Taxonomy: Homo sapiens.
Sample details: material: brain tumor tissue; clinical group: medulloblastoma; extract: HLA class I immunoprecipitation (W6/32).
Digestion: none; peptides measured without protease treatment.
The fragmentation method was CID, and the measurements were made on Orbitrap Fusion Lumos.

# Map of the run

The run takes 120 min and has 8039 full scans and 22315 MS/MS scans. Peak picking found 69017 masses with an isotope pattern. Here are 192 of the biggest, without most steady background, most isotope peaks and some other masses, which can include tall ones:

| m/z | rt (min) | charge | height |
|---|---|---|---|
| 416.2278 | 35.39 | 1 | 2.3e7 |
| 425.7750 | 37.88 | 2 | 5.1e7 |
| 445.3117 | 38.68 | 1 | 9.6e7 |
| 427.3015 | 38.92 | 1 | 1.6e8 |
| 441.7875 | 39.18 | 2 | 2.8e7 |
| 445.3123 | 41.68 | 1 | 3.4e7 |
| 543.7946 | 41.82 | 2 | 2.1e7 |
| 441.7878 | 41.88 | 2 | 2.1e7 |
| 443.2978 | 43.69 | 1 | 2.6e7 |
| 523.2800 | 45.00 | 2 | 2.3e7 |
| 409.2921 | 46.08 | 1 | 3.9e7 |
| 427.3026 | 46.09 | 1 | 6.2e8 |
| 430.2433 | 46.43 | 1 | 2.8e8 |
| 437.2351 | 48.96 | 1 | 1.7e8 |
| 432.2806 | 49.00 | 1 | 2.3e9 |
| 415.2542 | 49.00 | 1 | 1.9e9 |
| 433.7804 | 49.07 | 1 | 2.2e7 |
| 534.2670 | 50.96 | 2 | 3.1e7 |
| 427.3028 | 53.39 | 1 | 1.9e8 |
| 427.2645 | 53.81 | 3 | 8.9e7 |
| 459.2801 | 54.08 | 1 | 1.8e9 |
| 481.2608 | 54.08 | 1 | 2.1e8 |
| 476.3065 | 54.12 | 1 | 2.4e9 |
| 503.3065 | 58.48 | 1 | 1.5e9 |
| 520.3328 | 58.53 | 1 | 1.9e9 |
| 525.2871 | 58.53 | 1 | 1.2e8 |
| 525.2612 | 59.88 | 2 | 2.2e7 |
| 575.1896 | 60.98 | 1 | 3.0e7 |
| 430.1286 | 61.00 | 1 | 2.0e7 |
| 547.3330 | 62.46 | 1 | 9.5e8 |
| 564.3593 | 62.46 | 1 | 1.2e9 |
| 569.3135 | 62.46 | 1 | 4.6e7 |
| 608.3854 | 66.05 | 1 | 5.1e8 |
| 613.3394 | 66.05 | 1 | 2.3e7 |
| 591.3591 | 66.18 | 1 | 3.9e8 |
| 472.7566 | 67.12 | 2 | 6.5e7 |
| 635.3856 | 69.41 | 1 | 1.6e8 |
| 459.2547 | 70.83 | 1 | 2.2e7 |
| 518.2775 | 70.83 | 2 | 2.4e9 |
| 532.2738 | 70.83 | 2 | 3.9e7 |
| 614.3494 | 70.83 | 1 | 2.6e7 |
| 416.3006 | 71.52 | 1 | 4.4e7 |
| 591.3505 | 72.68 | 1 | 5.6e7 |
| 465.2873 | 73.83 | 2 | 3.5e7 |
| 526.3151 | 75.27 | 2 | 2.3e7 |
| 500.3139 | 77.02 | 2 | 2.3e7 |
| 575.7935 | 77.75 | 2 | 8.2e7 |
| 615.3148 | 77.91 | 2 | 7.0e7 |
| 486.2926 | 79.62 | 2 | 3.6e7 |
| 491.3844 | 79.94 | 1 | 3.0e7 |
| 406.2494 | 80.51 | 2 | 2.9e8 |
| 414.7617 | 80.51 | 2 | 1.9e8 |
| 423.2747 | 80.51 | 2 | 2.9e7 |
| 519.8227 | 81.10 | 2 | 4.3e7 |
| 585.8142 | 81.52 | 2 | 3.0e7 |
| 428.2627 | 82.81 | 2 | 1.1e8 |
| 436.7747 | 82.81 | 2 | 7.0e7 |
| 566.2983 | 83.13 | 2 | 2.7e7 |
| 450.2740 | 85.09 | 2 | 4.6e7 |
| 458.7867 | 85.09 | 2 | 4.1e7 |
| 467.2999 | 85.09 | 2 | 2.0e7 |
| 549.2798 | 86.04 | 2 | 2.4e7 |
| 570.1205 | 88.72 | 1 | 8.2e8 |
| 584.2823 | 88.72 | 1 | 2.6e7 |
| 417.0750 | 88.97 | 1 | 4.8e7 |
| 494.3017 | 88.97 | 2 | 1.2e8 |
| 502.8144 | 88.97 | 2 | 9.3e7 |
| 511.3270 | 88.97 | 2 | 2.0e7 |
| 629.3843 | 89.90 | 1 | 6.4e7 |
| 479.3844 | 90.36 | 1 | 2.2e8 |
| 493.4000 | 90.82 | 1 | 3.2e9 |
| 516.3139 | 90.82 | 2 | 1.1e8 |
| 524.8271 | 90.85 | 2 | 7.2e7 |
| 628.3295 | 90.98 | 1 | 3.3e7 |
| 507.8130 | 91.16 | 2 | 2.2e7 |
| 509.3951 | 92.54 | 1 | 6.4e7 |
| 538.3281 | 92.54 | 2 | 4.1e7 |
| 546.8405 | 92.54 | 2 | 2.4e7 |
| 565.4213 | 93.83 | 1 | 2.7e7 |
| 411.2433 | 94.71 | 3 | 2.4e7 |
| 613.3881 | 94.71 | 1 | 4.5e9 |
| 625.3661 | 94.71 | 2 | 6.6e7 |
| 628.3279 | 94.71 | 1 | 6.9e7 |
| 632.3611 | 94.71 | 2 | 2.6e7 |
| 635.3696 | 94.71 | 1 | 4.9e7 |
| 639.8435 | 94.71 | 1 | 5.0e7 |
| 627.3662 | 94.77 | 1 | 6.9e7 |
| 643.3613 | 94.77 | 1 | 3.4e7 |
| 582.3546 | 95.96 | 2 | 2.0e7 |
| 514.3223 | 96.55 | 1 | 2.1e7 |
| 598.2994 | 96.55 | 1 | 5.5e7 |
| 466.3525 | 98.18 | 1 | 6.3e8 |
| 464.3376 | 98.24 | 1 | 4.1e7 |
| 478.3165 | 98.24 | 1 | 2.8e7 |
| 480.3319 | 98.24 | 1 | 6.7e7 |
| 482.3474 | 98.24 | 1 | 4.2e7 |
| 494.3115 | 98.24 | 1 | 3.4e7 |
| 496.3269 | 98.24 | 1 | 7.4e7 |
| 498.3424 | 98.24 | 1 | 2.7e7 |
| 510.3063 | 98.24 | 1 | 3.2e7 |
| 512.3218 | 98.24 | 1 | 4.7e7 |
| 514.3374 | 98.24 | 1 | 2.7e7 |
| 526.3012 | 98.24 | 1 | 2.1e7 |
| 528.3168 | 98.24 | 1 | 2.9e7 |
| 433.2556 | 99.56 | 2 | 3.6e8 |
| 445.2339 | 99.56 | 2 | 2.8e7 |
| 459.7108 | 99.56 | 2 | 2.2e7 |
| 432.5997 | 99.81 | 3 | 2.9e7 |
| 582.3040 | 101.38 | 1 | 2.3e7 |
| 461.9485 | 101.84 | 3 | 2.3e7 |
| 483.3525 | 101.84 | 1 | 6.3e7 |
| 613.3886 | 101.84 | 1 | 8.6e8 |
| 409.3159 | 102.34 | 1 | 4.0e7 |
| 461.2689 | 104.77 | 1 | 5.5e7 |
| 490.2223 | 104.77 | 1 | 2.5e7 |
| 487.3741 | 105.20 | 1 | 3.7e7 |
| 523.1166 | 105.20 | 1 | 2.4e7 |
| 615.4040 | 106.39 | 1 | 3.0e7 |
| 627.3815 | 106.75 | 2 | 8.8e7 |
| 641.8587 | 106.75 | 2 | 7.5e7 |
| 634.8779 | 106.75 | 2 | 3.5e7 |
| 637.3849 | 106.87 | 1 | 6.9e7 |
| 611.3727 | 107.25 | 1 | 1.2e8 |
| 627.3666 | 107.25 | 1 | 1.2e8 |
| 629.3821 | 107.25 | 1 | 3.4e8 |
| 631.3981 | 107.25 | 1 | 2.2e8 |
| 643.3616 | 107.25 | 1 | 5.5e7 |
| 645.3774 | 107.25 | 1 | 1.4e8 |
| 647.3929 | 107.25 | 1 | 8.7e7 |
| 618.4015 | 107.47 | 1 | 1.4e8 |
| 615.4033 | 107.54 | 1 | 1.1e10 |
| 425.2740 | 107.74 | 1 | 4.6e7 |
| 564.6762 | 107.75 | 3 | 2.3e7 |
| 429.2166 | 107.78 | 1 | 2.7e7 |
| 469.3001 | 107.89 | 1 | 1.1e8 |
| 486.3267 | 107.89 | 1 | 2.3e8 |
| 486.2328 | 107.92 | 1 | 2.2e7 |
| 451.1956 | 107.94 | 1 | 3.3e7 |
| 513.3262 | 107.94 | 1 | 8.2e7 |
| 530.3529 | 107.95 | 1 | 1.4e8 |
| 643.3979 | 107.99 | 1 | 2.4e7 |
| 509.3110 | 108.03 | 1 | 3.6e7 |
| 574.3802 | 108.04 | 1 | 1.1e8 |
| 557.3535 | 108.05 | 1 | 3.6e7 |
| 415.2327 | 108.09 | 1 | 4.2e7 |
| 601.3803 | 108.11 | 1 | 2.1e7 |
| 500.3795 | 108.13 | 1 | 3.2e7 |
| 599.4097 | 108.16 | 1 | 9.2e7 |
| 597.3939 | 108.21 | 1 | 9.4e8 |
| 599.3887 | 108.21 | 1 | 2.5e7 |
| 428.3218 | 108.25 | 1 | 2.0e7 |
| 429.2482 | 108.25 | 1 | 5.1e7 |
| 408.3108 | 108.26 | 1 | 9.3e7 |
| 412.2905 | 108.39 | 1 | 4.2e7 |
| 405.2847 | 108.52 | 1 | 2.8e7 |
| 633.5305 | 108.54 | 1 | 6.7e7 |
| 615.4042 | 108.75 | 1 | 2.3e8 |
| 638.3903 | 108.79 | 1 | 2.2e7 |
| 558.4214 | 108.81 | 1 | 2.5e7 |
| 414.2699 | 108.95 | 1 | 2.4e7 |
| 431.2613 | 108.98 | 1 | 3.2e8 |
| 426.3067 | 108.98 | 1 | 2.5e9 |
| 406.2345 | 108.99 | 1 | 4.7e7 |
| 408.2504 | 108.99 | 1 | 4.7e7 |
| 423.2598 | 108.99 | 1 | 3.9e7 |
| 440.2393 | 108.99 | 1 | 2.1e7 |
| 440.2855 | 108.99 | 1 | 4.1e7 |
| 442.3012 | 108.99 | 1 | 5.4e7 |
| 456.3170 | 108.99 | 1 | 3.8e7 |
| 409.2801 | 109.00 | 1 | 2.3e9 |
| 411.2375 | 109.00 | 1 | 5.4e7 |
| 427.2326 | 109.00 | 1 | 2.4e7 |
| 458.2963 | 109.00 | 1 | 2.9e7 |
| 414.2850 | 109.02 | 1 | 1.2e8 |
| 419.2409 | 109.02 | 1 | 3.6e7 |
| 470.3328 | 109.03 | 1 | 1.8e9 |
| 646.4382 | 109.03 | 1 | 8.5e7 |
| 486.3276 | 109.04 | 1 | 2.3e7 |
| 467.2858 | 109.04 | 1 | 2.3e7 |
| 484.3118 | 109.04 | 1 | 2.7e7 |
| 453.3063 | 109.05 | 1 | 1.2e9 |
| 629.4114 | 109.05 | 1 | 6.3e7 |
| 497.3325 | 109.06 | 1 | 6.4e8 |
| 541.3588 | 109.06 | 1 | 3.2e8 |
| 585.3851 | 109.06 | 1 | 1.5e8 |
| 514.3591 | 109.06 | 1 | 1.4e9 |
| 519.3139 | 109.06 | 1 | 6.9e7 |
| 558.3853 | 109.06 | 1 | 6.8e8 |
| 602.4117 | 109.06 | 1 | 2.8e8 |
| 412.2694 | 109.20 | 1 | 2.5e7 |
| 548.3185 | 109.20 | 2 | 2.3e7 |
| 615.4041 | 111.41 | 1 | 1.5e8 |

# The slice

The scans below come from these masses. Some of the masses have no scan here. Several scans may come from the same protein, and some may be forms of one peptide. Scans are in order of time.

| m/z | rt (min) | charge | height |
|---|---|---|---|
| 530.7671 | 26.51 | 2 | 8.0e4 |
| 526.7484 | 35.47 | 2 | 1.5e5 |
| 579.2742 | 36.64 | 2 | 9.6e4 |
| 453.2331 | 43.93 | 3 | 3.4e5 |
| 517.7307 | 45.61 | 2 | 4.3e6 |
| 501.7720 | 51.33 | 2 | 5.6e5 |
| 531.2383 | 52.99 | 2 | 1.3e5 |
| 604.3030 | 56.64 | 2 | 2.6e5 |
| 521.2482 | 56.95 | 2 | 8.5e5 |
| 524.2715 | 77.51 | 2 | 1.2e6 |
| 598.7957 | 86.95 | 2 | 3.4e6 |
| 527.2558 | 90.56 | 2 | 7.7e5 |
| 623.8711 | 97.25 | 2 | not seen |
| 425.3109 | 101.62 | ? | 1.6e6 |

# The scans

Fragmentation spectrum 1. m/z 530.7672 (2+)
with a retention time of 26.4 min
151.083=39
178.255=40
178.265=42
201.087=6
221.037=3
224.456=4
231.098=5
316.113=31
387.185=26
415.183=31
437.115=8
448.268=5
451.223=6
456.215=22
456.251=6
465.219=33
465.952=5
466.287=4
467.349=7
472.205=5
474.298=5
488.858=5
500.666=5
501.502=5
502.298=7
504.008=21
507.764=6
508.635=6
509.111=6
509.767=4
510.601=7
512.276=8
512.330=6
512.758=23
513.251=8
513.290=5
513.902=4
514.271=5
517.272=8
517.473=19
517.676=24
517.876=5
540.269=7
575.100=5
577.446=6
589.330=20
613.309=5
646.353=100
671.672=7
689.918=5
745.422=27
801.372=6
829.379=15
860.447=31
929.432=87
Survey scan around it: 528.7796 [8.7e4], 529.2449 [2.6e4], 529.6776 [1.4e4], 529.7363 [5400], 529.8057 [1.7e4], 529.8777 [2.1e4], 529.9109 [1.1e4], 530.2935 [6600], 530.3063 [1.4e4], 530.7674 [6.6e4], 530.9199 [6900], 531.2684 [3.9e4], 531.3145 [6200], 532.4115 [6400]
Proposed peptide: AEDVGSNKGAI
ID confidence: near certain
Not ruled out: nothing close
Source protein: Amyloid-beta precursor protein (APP, P05067)
Interpreted peaks: y7 at 646.35; b10 at 929.43; b10^2 at 465.22; b4 at 415.18; y9 at 860.45; b3 at 316.11; y8 at 745.42; a4 at 387.19; b10-H2O^2 at 456.22; y6 at 589.33; y5 at 502.30; b2 at 201.09; b8 at 801.37; b5 at 472.21

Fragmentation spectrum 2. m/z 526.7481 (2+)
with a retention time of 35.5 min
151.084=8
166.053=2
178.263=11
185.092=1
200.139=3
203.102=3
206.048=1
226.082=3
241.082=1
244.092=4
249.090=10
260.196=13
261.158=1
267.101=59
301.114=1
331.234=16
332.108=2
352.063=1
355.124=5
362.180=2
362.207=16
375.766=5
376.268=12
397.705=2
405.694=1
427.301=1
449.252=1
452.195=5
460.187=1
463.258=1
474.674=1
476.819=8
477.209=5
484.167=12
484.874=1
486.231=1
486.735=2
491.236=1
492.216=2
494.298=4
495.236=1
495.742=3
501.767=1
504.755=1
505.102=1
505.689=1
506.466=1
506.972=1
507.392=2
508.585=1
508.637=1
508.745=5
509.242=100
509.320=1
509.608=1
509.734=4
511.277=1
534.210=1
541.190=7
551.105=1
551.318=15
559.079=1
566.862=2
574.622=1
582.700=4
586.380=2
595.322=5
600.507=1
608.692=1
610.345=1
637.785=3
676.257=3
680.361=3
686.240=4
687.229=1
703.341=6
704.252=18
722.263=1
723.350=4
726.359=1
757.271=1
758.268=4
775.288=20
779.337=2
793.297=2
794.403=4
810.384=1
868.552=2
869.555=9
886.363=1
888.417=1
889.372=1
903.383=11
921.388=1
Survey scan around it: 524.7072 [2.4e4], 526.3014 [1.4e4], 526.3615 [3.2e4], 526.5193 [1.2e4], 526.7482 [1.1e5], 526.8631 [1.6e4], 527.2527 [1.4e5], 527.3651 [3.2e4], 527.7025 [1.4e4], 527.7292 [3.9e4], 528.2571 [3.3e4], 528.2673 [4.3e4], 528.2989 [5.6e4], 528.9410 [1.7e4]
Proposed peptide: EENEGYAKL
ID confidence: near certain
Not ruled out: nothing close
Source protein: THO complex subunit 2 (THOC2, Q8NI27)
Interpreted peaks: b7-H2O at 775.29; b6-H2O at 704.25; y3 at 331.23; y5 at 551.32; y2 at 260.20; b4-H2O at 484.17; b8-H2O at 903.38; b5-H2O at 541.19; b8-H2O^2 at 452.20; b3-H2O at 355.12; y4 at 494.30; y7 at 794.40; y6 at 680.36; y7^2 at 397.71; b7 at 793.30; b6 at 722.26; int(NEG) at 301.11; b8 at 921.39; b2-H2O at 241.08

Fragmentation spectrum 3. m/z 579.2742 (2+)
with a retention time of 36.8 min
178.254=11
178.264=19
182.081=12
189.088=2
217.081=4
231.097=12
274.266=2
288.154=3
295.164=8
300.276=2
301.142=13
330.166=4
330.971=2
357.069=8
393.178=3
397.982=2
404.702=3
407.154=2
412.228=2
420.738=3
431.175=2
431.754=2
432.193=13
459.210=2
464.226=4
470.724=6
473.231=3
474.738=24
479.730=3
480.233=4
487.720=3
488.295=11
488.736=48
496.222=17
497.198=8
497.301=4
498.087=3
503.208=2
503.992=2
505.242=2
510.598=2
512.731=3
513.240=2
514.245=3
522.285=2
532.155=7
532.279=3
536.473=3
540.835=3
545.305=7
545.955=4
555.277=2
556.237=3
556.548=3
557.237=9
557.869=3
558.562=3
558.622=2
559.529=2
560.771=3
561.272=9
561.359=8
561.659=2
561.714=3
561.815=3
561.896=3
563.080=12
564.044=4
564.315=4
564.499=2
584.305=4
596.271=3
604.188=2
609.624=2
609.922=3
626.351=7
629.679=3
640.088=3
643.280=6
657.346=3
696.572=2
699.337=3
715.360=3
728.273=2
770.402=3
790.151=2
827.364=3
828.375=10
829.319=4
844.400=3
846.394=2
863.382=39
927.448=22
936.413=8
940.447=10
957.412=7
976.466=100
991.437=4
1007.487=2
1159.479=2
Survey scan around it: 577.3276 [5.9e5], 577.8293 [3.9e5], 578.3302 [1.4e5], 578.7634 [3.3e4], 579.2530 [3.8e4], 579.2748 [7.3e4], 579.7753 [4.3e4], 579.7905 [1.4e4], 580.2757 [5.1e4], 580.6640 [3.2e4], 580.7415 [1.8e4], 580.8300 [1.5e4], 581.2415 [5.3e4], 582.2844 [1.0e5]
Proposed peptide: TEVEM(ox)KEIY
ID confidence: near certain
Not ruled out: nothing close
Source protein: Inositol 1,4,5-trisphosphate-gated calcium channel ITPR1 (ITPR1, Q14643) (or a close relative)
Interpreted peaks: b8 at 976.47; b8^2 at 488.74; b7 at 863.38; y7 at 927.45; b7^2 at 432.19; y1 at 182.08; b2 at 231.10; y6 at 828.38; y2 at 295.16; b3 at 330.17; b8-H2O^2 13C at 480.23; y7^2 at 464.23; y5 at 699.34; b8-H2O^2 at 479.73; b4 at 459.21

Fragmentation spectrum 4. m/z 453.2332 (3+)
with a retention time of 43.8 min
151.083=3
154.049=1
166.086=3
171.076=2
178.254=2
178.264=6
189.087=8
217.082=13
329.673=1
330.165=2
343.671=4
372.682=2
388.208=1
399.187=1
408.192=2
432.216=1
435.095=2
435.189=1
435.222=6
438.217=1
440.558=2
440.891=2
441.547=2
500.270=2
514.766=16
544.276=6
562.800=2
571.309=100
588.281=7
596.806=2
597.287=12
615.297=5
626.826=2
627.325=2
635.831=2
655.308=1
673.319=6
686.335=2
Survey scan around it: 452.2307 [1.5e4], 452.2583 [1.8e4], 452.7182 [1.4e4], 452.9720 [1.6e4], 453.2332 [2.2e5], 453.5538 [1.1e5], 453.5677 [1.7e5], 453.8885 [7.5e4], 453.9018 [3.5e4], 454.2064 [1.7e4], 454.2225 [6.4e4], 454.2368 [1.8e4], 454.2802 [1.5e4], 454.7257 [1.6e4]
Proposed peptide: SEINERVVQHF
ID confidence: very likely
Not ruled out: nothing close
Source protein: Inositol 1,4,5-trisphosphate-gated calcium channel ITPR1 (ITPR1, Q14643)
Interpreted peaks: y9^2 at 571.31; y8^2 at 514.77; b2 at 217.08; a2 at 189.09; y1 at 166.09; b10^2 at 596.81; y10^2 at 635.83; y9-NH3^2 at 562.80; y10-H2O^2 13C at 627.33; b3 at 330.17; y10-H2O^2 at 626.83

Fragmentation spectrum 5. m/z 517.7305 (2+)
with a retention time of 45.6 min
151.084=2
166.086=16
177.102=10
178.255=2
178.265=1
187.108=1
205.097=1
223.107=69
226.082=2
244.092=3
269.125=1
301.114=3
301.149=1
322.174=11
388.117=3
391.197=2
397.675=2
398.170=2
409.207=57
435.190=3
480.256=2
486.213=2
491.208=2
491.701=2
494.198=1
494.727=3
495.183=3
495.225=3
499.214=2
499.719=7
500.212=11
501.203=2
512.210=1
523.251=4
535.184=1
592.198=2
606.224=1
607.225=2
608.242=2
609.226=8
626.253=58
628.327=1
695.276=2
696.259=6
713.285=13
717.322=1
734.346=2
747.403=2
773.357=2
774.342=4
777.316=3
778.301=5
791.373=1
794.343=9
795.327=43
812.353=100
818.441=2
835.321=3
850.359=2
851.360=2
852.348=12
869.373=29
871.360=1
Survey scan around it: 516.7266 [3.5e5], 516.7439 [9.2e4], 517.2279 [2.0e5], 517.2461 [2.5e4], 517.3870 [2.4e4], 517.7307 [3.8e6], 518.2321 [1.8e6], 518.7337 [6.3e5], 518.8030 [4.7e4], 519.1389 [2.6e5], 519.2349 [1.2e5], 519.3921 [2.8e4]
Proposed peptide: NEGPNNSVGF
ID confidence: near certain
Not ruled out: nothing close
Source protein: Nuclear receptor coactivator 1 (NCOA1, Q15788)
Interpreted peaks: b8 at 812.35; y2 at 223.11; b6 at 626.25; y4 at 409.21; b8-NH3 at 795.33; b9 at 869.37; y1 at 166.09; b7 at 713.29; b9-NH3 at 852.35; y3 at 322.17; b8-H2O at 794.34; b6-NH3 at 609.23; b7-NH3 at 696.26; y5 at 523.25; y8-NH3 at 774.34; b2 at 244.09; b3 at 301.11; b5-NH3 at 495.18; b9-H2O at 851.36; y7 at 734.35; y8-H2O at 773.36; b6-H2O at 608.24; b4 at 398.17; y4-H2O at 391.20; b2-H2O at 226.08; b7-H2O at 695.28; int(SV) at 187.11; y7-NH3 at 717.32; y8 at 791.37; int(GPN) at 269.13; int(NSV) at 301.15; b5 at 512.21; b5-H2O at 494.20; y2-H2O at 205.10

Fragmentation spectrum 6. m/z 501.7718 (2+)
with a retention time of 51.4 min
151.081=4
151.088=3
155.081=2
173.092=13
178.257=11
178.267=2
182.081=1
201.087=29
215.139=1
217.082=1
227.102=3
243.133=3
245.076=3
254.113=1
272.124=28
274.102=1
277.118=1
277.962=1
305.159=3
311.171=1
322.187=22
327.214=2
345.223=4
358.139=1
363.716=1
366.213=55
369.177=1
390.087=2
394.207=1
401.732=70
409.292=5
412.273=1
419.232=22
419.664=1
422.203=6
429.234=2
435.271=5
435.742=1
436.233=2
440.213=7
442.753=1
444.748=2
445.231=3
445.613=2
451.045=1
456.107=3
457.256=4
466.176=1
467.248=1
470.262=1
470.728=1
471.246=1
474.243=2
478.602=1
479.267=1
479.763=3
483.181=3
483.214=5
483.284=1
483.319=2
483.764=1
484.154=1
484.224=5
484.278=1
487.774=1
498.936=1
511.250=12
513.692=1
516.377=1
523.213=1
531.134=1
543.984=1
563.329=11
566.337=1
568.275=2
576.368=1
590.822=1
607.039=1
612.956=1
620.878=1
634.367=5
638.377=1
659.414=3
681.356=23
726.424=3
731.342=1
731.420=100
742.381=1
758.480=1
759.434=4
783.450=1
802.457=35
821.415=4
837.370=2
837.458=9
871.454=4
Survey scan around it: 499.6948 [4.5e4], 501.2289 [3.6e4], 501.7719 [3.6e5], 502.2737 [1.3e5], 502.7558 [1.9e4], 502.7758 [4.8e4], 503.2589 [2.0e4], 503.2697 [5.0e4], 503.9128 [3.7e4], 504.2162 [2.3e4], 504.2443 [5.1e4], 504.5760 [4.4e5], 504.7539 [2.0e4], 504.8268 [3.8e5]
Proposed peptide: AEAPAAGIRF
ID confidence: near certain
Not ruled out: nothing close
Source protein: Synemin (SYNM, O15061)
Interpreted peaks: y7 at 731.42; y8^2 at 401.73; y7^2 at 366.21; y8 at 802.46; b2 at 201.09; b3 at 272.12; b8 at 681.36; b9^2 at 419.23; y2 at 322.19; a2 at 173.09; b6 at 511.25; y5 at 563.33; b9 at 837.46; b5 at 440.21; b5-H2O at 422.20; y3 at 435.27; y6 at 634.37; y2-NH3 at 305.16; b7 at 568.28; int(GIR) at 327.21; b4 at 369.18; int(PAAGIR) at 566.34; b3-H2O at 254.11; int(APAA) at 311.17

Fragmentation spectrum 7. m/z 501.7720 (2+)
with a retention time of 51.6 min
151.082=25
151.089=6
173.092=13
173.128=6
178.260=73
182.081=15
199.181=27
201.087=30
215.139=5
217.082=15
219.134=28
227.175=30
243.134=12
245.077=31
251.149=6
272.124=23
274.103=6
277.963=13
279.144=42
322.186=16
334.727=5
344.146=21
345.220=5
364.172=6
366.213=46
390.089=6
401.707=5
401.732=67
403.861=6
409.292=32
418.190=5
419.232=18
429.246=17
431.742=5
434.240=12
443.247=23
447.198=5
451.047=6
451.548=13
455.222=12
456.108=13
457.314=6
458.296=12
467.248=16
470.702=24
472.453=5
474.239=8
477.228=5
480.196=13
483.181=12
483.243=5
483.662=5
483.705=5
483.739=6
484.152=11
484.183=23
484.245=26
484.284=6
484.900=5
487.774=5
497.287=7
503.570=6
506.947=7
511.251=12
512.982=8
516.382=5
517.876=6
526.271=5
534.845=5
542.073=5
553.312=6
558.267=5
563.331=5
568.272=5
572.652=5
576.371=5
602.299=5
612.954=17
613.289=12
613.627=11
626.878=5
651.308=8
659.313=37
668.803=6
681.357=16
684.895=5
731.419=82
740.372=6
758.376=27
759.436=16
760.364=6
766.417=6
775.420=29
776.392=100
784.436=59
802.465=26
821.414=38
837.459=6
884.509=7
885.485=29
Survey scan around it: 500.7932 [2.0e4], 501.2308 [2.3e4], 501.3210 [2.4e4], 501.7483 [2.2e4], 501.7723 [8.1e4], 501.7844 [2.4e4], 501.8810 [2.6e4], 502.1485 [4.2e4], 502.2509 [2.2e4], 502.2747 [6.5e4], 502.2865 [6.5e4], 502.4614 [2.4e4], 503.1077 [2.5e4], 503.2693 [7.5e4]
The same precursor as scan 6 and at about the same time. Shared peaks include that scan's b8, b9, b9^2, y2, y5, y7, y7^2 and y8^2.
Proposed peptide: AEAPAAGIRF
ID confidence: near certain
Not ruled out: nothing close
Source protein: Synemin (SYNM, O15061)
Interpreted peaks: y7 at 731.42; y8^2 at 401.73; y7^2 at 366.21; b2 at 201.09; b3 at 272.12; b9^2 at 419.23; b8 at 681.36; y2 at 322.19; a2 at 173.09; b6 at 511.25; b9 at 837.46; b7 at 568.27; y5 at 563.33

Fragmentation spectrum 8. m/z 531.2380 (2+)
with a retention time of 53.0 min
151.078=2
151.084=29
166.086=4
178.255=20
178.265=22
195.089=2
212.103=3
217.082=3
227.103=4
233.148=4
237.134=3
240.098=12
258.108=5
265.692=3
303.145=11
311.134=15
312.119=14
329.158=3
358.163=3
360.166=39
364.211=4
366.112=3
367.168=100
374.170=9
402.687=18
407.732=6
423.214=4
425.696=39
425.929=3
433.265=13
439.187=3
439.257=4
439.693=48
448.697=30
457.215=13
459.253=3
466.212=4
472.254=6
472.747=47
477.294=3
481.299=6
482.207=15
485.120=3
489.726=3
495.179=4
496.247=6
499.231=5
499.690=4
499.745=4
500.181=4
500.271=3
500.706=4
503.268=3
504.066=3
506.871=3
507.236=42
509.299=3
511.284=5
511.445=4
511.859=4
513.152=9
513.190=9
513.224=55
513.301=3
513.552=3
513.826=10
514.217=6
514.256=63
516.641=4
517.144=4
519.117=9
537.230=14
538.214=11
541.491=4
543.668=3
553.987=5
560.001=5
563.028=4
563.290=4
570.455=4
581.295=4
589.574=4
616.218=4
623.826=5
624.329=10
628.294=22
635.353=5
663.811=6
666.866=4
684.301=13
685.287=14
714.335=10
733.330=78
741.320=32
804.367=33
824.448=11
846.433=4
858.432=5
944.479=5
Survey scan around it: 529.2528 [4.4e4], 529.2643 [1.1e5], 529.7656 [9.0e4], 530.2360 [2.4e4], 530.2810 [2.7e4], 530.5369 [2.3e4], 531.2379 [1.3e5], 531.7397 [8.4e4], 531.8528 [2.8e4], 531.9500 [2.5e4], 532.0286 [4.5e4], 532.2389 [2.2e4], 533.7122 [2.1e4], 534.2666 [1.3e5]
Proposed peptide: QEAPEFGHF
ID confidence: near certain
Not ruled out: nothing close
Source protein: Zinc transporter ZIP12 (SLC39A12, Q504Y0)
Interpreted peaks: y6^2 at 367.17; y6 at 733.33; b8-H2O^2 at 439.69; y4 at 507.24; y3 at 360.17; y7 at 804.37; b7-H2O at 741.32; b8^2 at 448.70; y7^2 at 402.69; b3-H2O at 311.13; b5-H2O at 537.23; b6-NH3 at 685.29; b3-NH3 at 312.12; b6-H2O at 684.30; b2-H2O at 240.10; b5-NH3 at 538.21; y2 at 303.15; int(PEF) at 374.17; b2 at 258.11; int(PE) at 227.10; y1 at 166.09; y6-H2O^2 at 358.16; int(GH) at 195.09

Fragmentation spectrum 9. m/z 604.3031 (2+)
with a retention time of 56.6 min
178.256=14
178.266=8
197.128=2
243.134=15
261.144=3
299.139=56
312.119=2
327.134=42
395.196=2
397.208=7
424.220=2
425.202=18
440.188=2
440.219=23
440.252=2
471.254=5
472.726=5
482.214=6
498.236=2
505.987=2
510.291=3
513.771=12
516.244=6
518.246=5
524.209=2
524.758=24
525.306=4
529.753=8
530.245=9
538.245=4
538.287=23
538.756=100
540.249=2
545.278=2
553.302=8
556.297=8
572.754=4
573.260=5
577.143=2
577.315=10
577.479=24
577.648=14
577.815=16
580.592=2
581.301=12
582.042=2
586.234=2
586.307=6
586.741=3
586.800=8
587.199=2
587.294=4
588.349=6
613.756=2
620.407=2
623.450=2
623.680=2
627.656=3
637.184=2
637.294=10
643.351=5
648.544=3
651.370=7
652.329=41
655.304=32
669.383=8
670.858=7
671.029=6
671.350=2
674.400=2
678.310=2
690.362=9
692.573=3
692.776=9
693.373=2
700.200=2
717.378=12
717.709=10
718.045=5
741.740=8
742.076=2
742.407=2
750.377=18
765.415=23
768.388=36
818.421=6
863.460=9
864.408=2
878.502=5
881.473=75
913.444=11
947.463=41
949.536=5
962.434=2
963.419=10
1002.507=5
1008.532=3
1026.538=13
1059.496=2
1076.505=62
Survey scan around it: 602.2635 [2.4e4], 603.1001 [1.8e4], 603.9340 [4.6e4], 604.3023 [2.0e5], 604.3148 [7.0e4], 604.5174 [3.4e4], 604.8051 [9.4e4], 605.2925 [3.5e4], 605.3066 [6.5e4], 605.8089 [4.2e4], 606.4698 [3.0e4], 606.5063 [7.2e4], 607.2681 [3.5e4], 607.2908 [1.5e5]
Proposed peptide: YYIIHQEEI
ID confidence: near certain
Not ruled out: nothing close
Source protein: Zinc transporter ZIP12 (SLC39A12, Q504Y0)
Interpreted peaks: b8^2 at 538.76; y7 at 881.47; b8 at 1076.51; a2 at 299.14; b2 at 327.13; b7 at 947.46; y6 at 768.39; y5 at 655.30; b3 at 440.22; y6-H2O at 750.38; y2-H2O at 243.13; y8-H2O^2 at 513.77; y5-H2O at 637.29; y7-H2O at 863.46; b8-NH3^2 at 530.25; b5 at 690.36; b4 at 553.30; b8-H2O^2 at 529.75; b6 at 818.42; y4 at 518.25; a4 at 525.31; y2 at 261.14; int(HQEE) at 524.21
Probable second peptide in the scan: EEALILDNKY/2 at m/z 604.31, with y3 at 424.22; b5 at 556.30; y5 at 652.33; b6 at 669.38; y6 at 765.42; y7 at 878.50; y8 at 949.54

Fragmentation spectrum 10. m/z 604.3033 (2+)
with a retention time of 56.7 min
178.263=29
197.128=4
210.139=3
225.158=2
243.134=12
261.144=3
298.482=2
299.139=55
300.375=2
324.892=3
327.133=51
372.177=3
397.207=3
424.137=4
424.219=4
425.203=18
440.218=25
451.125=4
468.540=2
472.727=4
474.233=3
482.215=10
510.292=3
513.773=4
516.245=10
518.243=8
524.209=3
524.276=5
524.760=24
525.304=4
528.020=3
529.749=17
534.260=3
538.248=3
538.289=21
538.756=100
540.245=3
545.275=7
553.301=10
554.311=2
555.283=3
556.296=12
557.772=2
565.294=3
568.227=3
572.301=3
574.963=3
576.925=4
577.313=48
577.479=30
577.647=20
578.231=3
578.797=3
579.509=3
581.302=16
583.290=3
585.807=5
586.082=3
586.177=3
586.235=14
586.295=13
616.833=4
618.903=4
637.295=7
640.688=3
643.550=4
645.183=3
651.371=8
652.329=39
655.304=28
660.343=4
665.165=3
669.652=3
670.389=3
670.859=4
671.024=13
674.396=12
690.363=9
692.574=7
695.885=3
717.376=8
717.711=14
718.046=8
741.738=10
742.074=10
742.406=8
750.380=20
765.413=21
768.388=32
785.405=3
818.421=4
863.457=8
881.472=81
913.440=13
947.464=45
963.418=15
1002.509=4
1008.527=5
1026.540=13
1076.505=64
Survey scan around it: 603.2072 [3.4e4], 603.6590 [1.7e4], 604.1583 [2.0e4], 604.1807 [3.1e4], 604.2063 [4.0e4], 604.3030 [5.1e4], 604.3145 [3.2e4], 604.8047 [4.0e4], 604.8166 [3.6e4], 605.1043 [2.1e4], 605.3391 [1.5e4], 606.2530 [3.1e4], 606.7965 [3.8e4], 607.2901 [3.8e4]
Same precursor as scan 9 and at about the same time. Recurring here: scan 9's b7, b8, b8^2, y2, y4, y5, y6 and y7.
Proposed peptide: YYIIHQEEI
ID confidence: near certain
Not ruled out: nothing close
Source protein: Zinc transporter ZIP12 (SLC39A12, Q504Y0)
Interpreted peaks: b8^2 at 538.76; y7 at 881.47; b8 at 1076.51; a2 at 299.14; b2 at 327.13; b7 at 947.46; y6 at 768.39; y5 at 655.30; b3 at 440.22; y6-H2O at 750.38; b8-H2O^2 at 529.75; y2-H2O at 243.13; b4 at 553.30; b5 at 690.36; y7-H2O at 863.46; y4 at 518.24; y5-H2O at 637.30; a4 at 525.30; b6 at 818.42; b7^2 at 474.23; int(HQEE) at 524.21; y3-H2O at 372.18; y2 at 261.14
Probable second peptide in the scan: EEALILDNKY/2 at m/z 604.31, with y3 at 424.22; b5 at 556.30; y5 at 652.33; y6 at 765.41; b9 at 1026.54

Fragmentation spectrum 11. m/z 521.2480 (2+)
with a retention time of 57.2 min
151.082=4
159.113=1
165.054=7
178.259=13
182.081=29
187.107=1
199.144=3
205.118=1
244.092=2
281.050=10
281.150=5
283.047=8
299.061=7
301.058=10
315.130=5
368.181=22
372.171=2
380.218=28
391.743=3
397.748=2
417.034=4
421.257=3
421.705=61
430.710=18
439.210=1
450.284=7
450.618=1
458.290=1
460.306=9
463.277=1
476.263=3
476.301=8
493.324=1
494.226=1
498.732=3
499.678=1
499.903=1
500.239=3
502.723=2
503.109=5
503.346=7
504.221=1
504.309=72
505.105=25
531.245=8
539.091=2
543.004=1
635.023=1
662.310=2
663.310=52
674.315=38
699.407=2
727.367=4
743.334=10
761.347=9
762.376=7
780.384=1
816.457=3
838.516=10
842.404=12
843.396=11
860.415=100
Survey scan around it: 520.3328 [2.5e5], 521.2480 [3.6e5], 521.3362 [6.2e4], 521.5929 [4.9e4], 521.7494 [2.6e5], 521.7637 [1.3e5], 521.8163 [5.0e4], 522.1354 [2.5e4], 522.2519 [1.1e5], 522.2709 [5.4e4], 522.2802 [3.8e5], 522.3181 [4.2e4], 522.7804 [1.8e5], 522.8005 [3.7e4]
Proposed peptide: NEAPVYSVY
ID confidence: near certain
Not ruled out: nothing close
Source protein: Signal transducing adapter molecule 2 (STAM2, O75886)
Interpreted peaks: b8 at 860.42; b6 at 674.32; y1 at 182.08; y3 at 368.18; b8-H2O at 842.40; b8-NH3 at 843.40; b7-H2O at 743.33; b7 at 761.35; y4 at 531.25; b3 at 315.13; y2 at 281.15; y6 at 727.37; b2 at 244.09; b5-NH3 at 494.23

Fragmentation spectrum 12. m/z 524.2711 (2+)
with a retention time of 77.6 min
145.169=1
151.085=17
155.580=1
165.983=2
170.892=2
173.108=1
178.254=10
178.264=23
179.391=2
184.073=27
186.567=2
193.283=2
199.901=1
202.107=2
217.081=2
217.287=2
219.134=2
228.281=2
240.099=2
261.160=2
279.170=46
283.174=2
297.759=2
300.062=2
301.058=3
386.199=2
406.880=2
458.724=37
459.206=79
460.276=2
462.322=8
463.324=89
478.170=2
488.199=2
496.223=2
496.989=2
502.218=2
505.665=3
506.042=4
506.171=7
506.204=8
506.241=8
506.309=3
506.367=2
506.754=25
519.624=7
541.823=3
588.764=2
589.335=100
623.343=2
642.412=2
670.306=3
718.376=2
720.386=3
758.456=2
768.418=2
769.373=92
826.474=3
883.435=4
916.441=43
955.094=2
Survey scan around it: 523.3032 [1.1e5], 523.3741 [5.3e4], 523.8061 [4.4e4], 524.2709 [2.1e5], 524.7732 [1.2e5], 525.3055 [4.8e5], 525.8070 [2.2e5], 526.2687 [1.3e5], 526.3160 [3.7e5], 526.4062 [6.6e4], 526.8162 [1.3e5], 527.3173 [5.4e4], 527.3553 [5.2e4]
Proposed peptide: SEIEPNVFL
ID confidence: near certain
Not ruled out: nothing close
Source protein: Golgi-specific brefeldin A-resistance guanine nucleotide exchange factor 1 (GBF1, Q92538)
Interpreted peaks: y5 at 589.34; b7 at 769.37; b4 at 459.21; y2 at 279.17; b8 at 916.44; b6 at 670.31; b2 at 217.08; y6 at 718.38; y2-H2O at 261.16

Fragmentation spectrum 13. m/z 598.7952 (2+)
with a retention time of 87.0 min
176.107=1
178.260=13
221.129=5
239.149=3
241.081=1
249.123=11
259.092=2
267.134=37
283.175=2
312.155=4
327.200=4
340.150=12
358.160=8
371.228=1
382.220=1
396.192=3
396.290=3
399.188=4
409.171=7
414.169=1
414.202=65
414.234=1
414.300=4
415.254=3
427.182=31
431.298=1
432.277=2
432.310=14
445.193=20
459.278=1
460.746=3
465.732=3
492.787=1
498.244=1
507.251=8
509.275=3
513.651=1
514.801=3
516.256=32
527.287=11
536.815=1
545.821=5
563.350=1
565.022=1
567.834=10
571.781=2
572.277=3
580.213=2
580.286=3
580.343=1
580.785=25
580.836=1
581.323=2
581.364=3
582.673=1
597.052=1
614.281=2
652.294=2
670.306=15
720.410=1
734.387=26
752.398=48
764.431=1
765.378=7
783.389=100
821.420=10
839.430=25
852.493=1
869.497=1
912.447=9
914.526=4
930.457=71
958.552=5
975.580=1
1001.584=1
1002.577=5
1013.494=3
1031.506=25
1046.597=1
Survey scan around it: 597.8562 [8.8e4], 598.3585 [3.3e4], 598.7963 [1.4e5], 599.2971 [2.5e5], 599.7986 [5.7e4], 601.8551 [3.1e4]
Proposed peptide: EEVSPQLFTF
ID confidence: near certain
Not ruled out: nothing close
Source protein: Kinesin-like protein KIF2A (KIF2A, O00139)
Interpreted peaks: b7 at 783.39; b8 at 930.46; y3 at 414.20; y6 at 752.40; y2 at 267.13; b4-H2O at 427.18; y6-H2O at 734.39; b9 at 1031.51; y7 at 839.43; b4 at 445.19; b6 at 670.31; b3-H2O at 340.15; y2-H2O at 249.12; y4 at 527.29; y7-H2O at 821.42; b8-H2O at 912.45; b3 at 358.16; b7-H2O at 765.38; y3-H2O at 396.19; b9-H2O at 1013.49; y4-H2O at 509.28; b2 at 259.09; b6-H2O at 652.29; b2-H2O at 241.08

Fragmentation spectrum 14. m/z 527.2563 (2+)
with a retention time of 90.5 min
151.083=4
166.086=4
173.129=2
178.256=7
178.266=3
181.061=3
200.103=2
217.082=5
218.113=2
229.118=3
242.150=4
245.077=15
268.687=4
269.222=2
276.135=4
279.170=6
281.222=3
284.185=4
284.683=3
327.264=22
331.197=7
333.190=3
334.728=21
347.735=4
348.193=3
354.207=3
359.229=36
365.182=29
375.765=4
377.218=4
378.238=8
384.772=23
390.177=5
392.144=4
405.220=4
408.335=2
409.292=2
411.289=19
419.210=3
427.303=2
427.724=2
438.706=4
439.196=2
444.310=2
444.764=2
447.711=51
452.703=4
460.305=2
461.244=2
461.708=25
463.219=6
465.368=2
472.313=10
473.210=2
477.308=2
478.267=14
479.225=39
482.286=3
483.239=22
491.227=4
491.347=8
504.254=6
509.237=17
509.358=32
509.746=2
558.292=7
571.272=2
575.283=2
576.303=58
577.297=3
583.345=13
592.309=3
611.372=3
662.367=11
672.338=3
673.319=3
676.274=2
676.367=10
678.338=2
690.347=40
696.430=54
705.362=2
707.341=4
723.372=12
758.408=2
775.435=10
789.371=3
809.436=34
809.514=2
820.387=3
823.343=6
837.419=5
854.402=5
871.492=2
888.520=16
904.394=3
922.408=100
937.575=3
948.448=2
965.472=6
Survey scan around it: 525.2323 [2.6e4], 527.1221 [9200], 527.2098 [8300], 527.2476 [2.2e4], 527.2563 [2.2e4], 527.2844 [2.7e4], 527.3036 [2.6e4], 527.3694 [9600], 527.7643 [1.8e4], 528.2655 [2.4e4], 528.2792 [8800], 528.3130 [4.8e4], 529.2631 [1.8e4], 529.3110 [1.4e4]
Proposed peptide: DEFFHFVL
ID confidence: near certain
Not ruled out: nothing close
Source protein: Transmembrane protein 40 (TMEM40, Q8WWA1)
Interpreted peaks: b7 at 922.41; y6 at 809.44; b7^2 at 461.71; b2 at 245.08; y5 at 662.37; y3 at 378.24; b6 at 823.34; a2 at 217.08; b7-H2O^2 at 452.70; b3 at 392.14; y6^2 at 405.22; b7-H2O at 904.39; b5 at 676.27
Probable second peptide in the scan: SLFDLNFQA/2 at m/z 527.76, with y2 at 218.11; b3 at 348.19; y3 at 365.18; b4 at 463.22; y4 at 479.23; b5 at 576.30; y5 at 592.31; b6 at 690.35; b7 at 837.42; y7 at 854.40; b8 at 965.47

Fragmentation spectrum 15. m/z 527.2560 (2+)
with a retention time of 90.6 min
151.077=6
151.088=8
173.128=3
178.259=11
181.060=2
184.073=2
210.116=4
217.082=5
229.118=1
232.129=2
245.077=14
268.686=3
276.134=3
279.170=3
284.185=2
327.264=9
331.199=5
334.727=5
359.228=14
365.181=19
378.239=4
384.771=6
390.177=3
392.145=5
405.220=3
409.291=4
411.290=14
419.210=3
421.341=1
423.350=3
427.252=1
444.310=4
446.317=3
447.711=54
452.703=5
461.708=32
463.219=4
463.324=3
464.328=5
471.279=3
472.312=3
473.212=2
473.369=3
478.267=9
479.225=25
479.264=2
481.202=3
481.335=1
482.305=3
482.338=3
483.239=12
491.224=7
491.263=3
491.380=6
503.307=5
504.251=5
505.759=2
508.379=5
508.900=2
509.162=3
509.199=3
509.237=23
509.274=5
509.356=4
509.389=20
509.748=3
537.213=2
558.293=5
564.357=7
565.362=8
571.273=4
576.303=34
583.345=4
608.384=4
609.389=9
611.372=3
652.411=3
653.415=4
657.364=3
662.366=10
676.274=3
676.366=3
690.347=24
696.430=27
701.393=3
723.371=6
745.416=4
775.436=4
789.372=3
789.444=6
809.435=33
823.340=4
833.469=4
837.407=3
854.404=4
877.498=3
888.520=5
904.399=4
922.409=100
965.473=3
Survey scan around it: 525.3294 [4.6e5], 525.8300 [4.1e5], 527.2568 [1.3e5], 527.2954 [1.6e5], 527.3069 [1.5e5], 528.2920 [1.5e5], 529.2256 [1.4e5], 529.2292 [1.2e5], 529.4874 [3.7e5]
The same precursor as scan 14 and at about the same time. The peaks in common include that scan's b5, b6, b7, b7^2, y3, y5, y6 and y6^2.
Proposed peptide: DEFFHFVL
ID confidence: near certain
Not ruled out: nothing close
Source protein: Transmembrane protein 40 (TMEM40, Q8WWA1)
Interpreted peaks: b7 at 922.41; y6 at 809.44; b7^2 at 461.71; b2 at 245.08; y5 at 662.37; a2 at 217.08; b7-H2O^2 at 452.70; b3 at 392.15; b6 at 823.34; b7-H2O at 904.40; y3 at 378.24; y6^2 at 405.22; b5 at 676.27
Probable second peptide in the scan: SLFDLNFQA/2 at m/z 527.76, with y3 at 365.18; b4 at 463.22; y4 at 479.23; b5 at 576.30; b6 at 690.35; y7 at 854.40; b8 at 965.47

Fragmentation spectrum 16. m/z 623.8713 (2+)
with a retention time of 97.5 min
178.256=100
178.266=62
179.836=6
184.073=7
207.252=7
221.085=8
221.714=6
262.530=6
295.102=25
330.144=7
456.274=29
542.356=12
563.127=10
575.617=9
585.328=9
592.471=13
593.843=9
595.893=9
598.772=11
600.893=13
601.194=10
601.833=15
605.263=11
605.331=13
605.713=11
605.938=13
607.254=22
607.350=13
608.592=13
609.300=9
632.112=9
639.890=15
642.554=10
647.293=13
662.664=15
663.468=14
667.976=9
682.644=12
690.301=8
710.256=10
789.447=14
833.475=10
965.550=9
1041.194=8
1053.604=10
Proposed peptide: not identified

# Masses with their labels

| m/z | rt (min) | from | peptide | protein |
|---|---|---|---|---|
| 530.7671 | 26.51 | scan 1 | AEDVGSNKGAI | APP |
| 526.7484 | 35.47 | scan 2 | EENEGYAKL | THOC2 |
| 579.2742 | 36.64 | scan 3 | TEVEM(ox)KEIY | ITPR1 (or a close relative) |
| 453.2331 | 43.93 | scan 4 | SEINERVVQHF | ITPR1 |
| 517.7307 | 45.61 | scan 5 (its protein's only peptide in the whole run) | NEGPNNSVGF | NCOA1 (rests on one peptide) |
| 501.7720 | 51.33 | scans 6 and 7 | AEAPAAGIRF | SYNM |
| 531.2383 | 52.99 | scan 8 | QEAPEFGHF | SLC39A12 |
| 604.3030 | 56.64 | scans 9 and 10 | YYIIHQEEI | SLC39A12 |
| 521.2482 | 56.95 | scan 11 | NEAPVYSVY | STAM2 |
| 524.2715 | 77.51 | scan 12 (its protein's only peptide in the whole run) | SEIEPNVFL | GBF1 (rests on one peptide) |
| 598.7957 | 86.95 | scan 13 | EEVSPQLFTF | KIF2A |
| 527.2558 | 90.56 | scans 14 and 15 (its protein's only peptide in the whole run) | DEFFHFVL | TMEM40 (rests on one peptide) |
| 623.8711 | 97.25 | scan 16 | not assigned | - |
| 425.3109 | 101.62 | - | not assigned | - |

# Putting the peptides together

- Scans 3 and 4: 2 peptides of Inositol 1,4,5-trisphosphate-gated calcium channel ITPR1 (ITPR1, Q14643). These scans cover residues 1295-1305 and 1443-1451 of its 2758 residues. 1 of the peptides could also come from a close relative.
- Scans 8, 9 and 10: 2 peptides of Zinc transporter ZIP12 (SLC39A12, Q504Y0). These scans cover residues 120-128 and 430-438 of its 691 residues.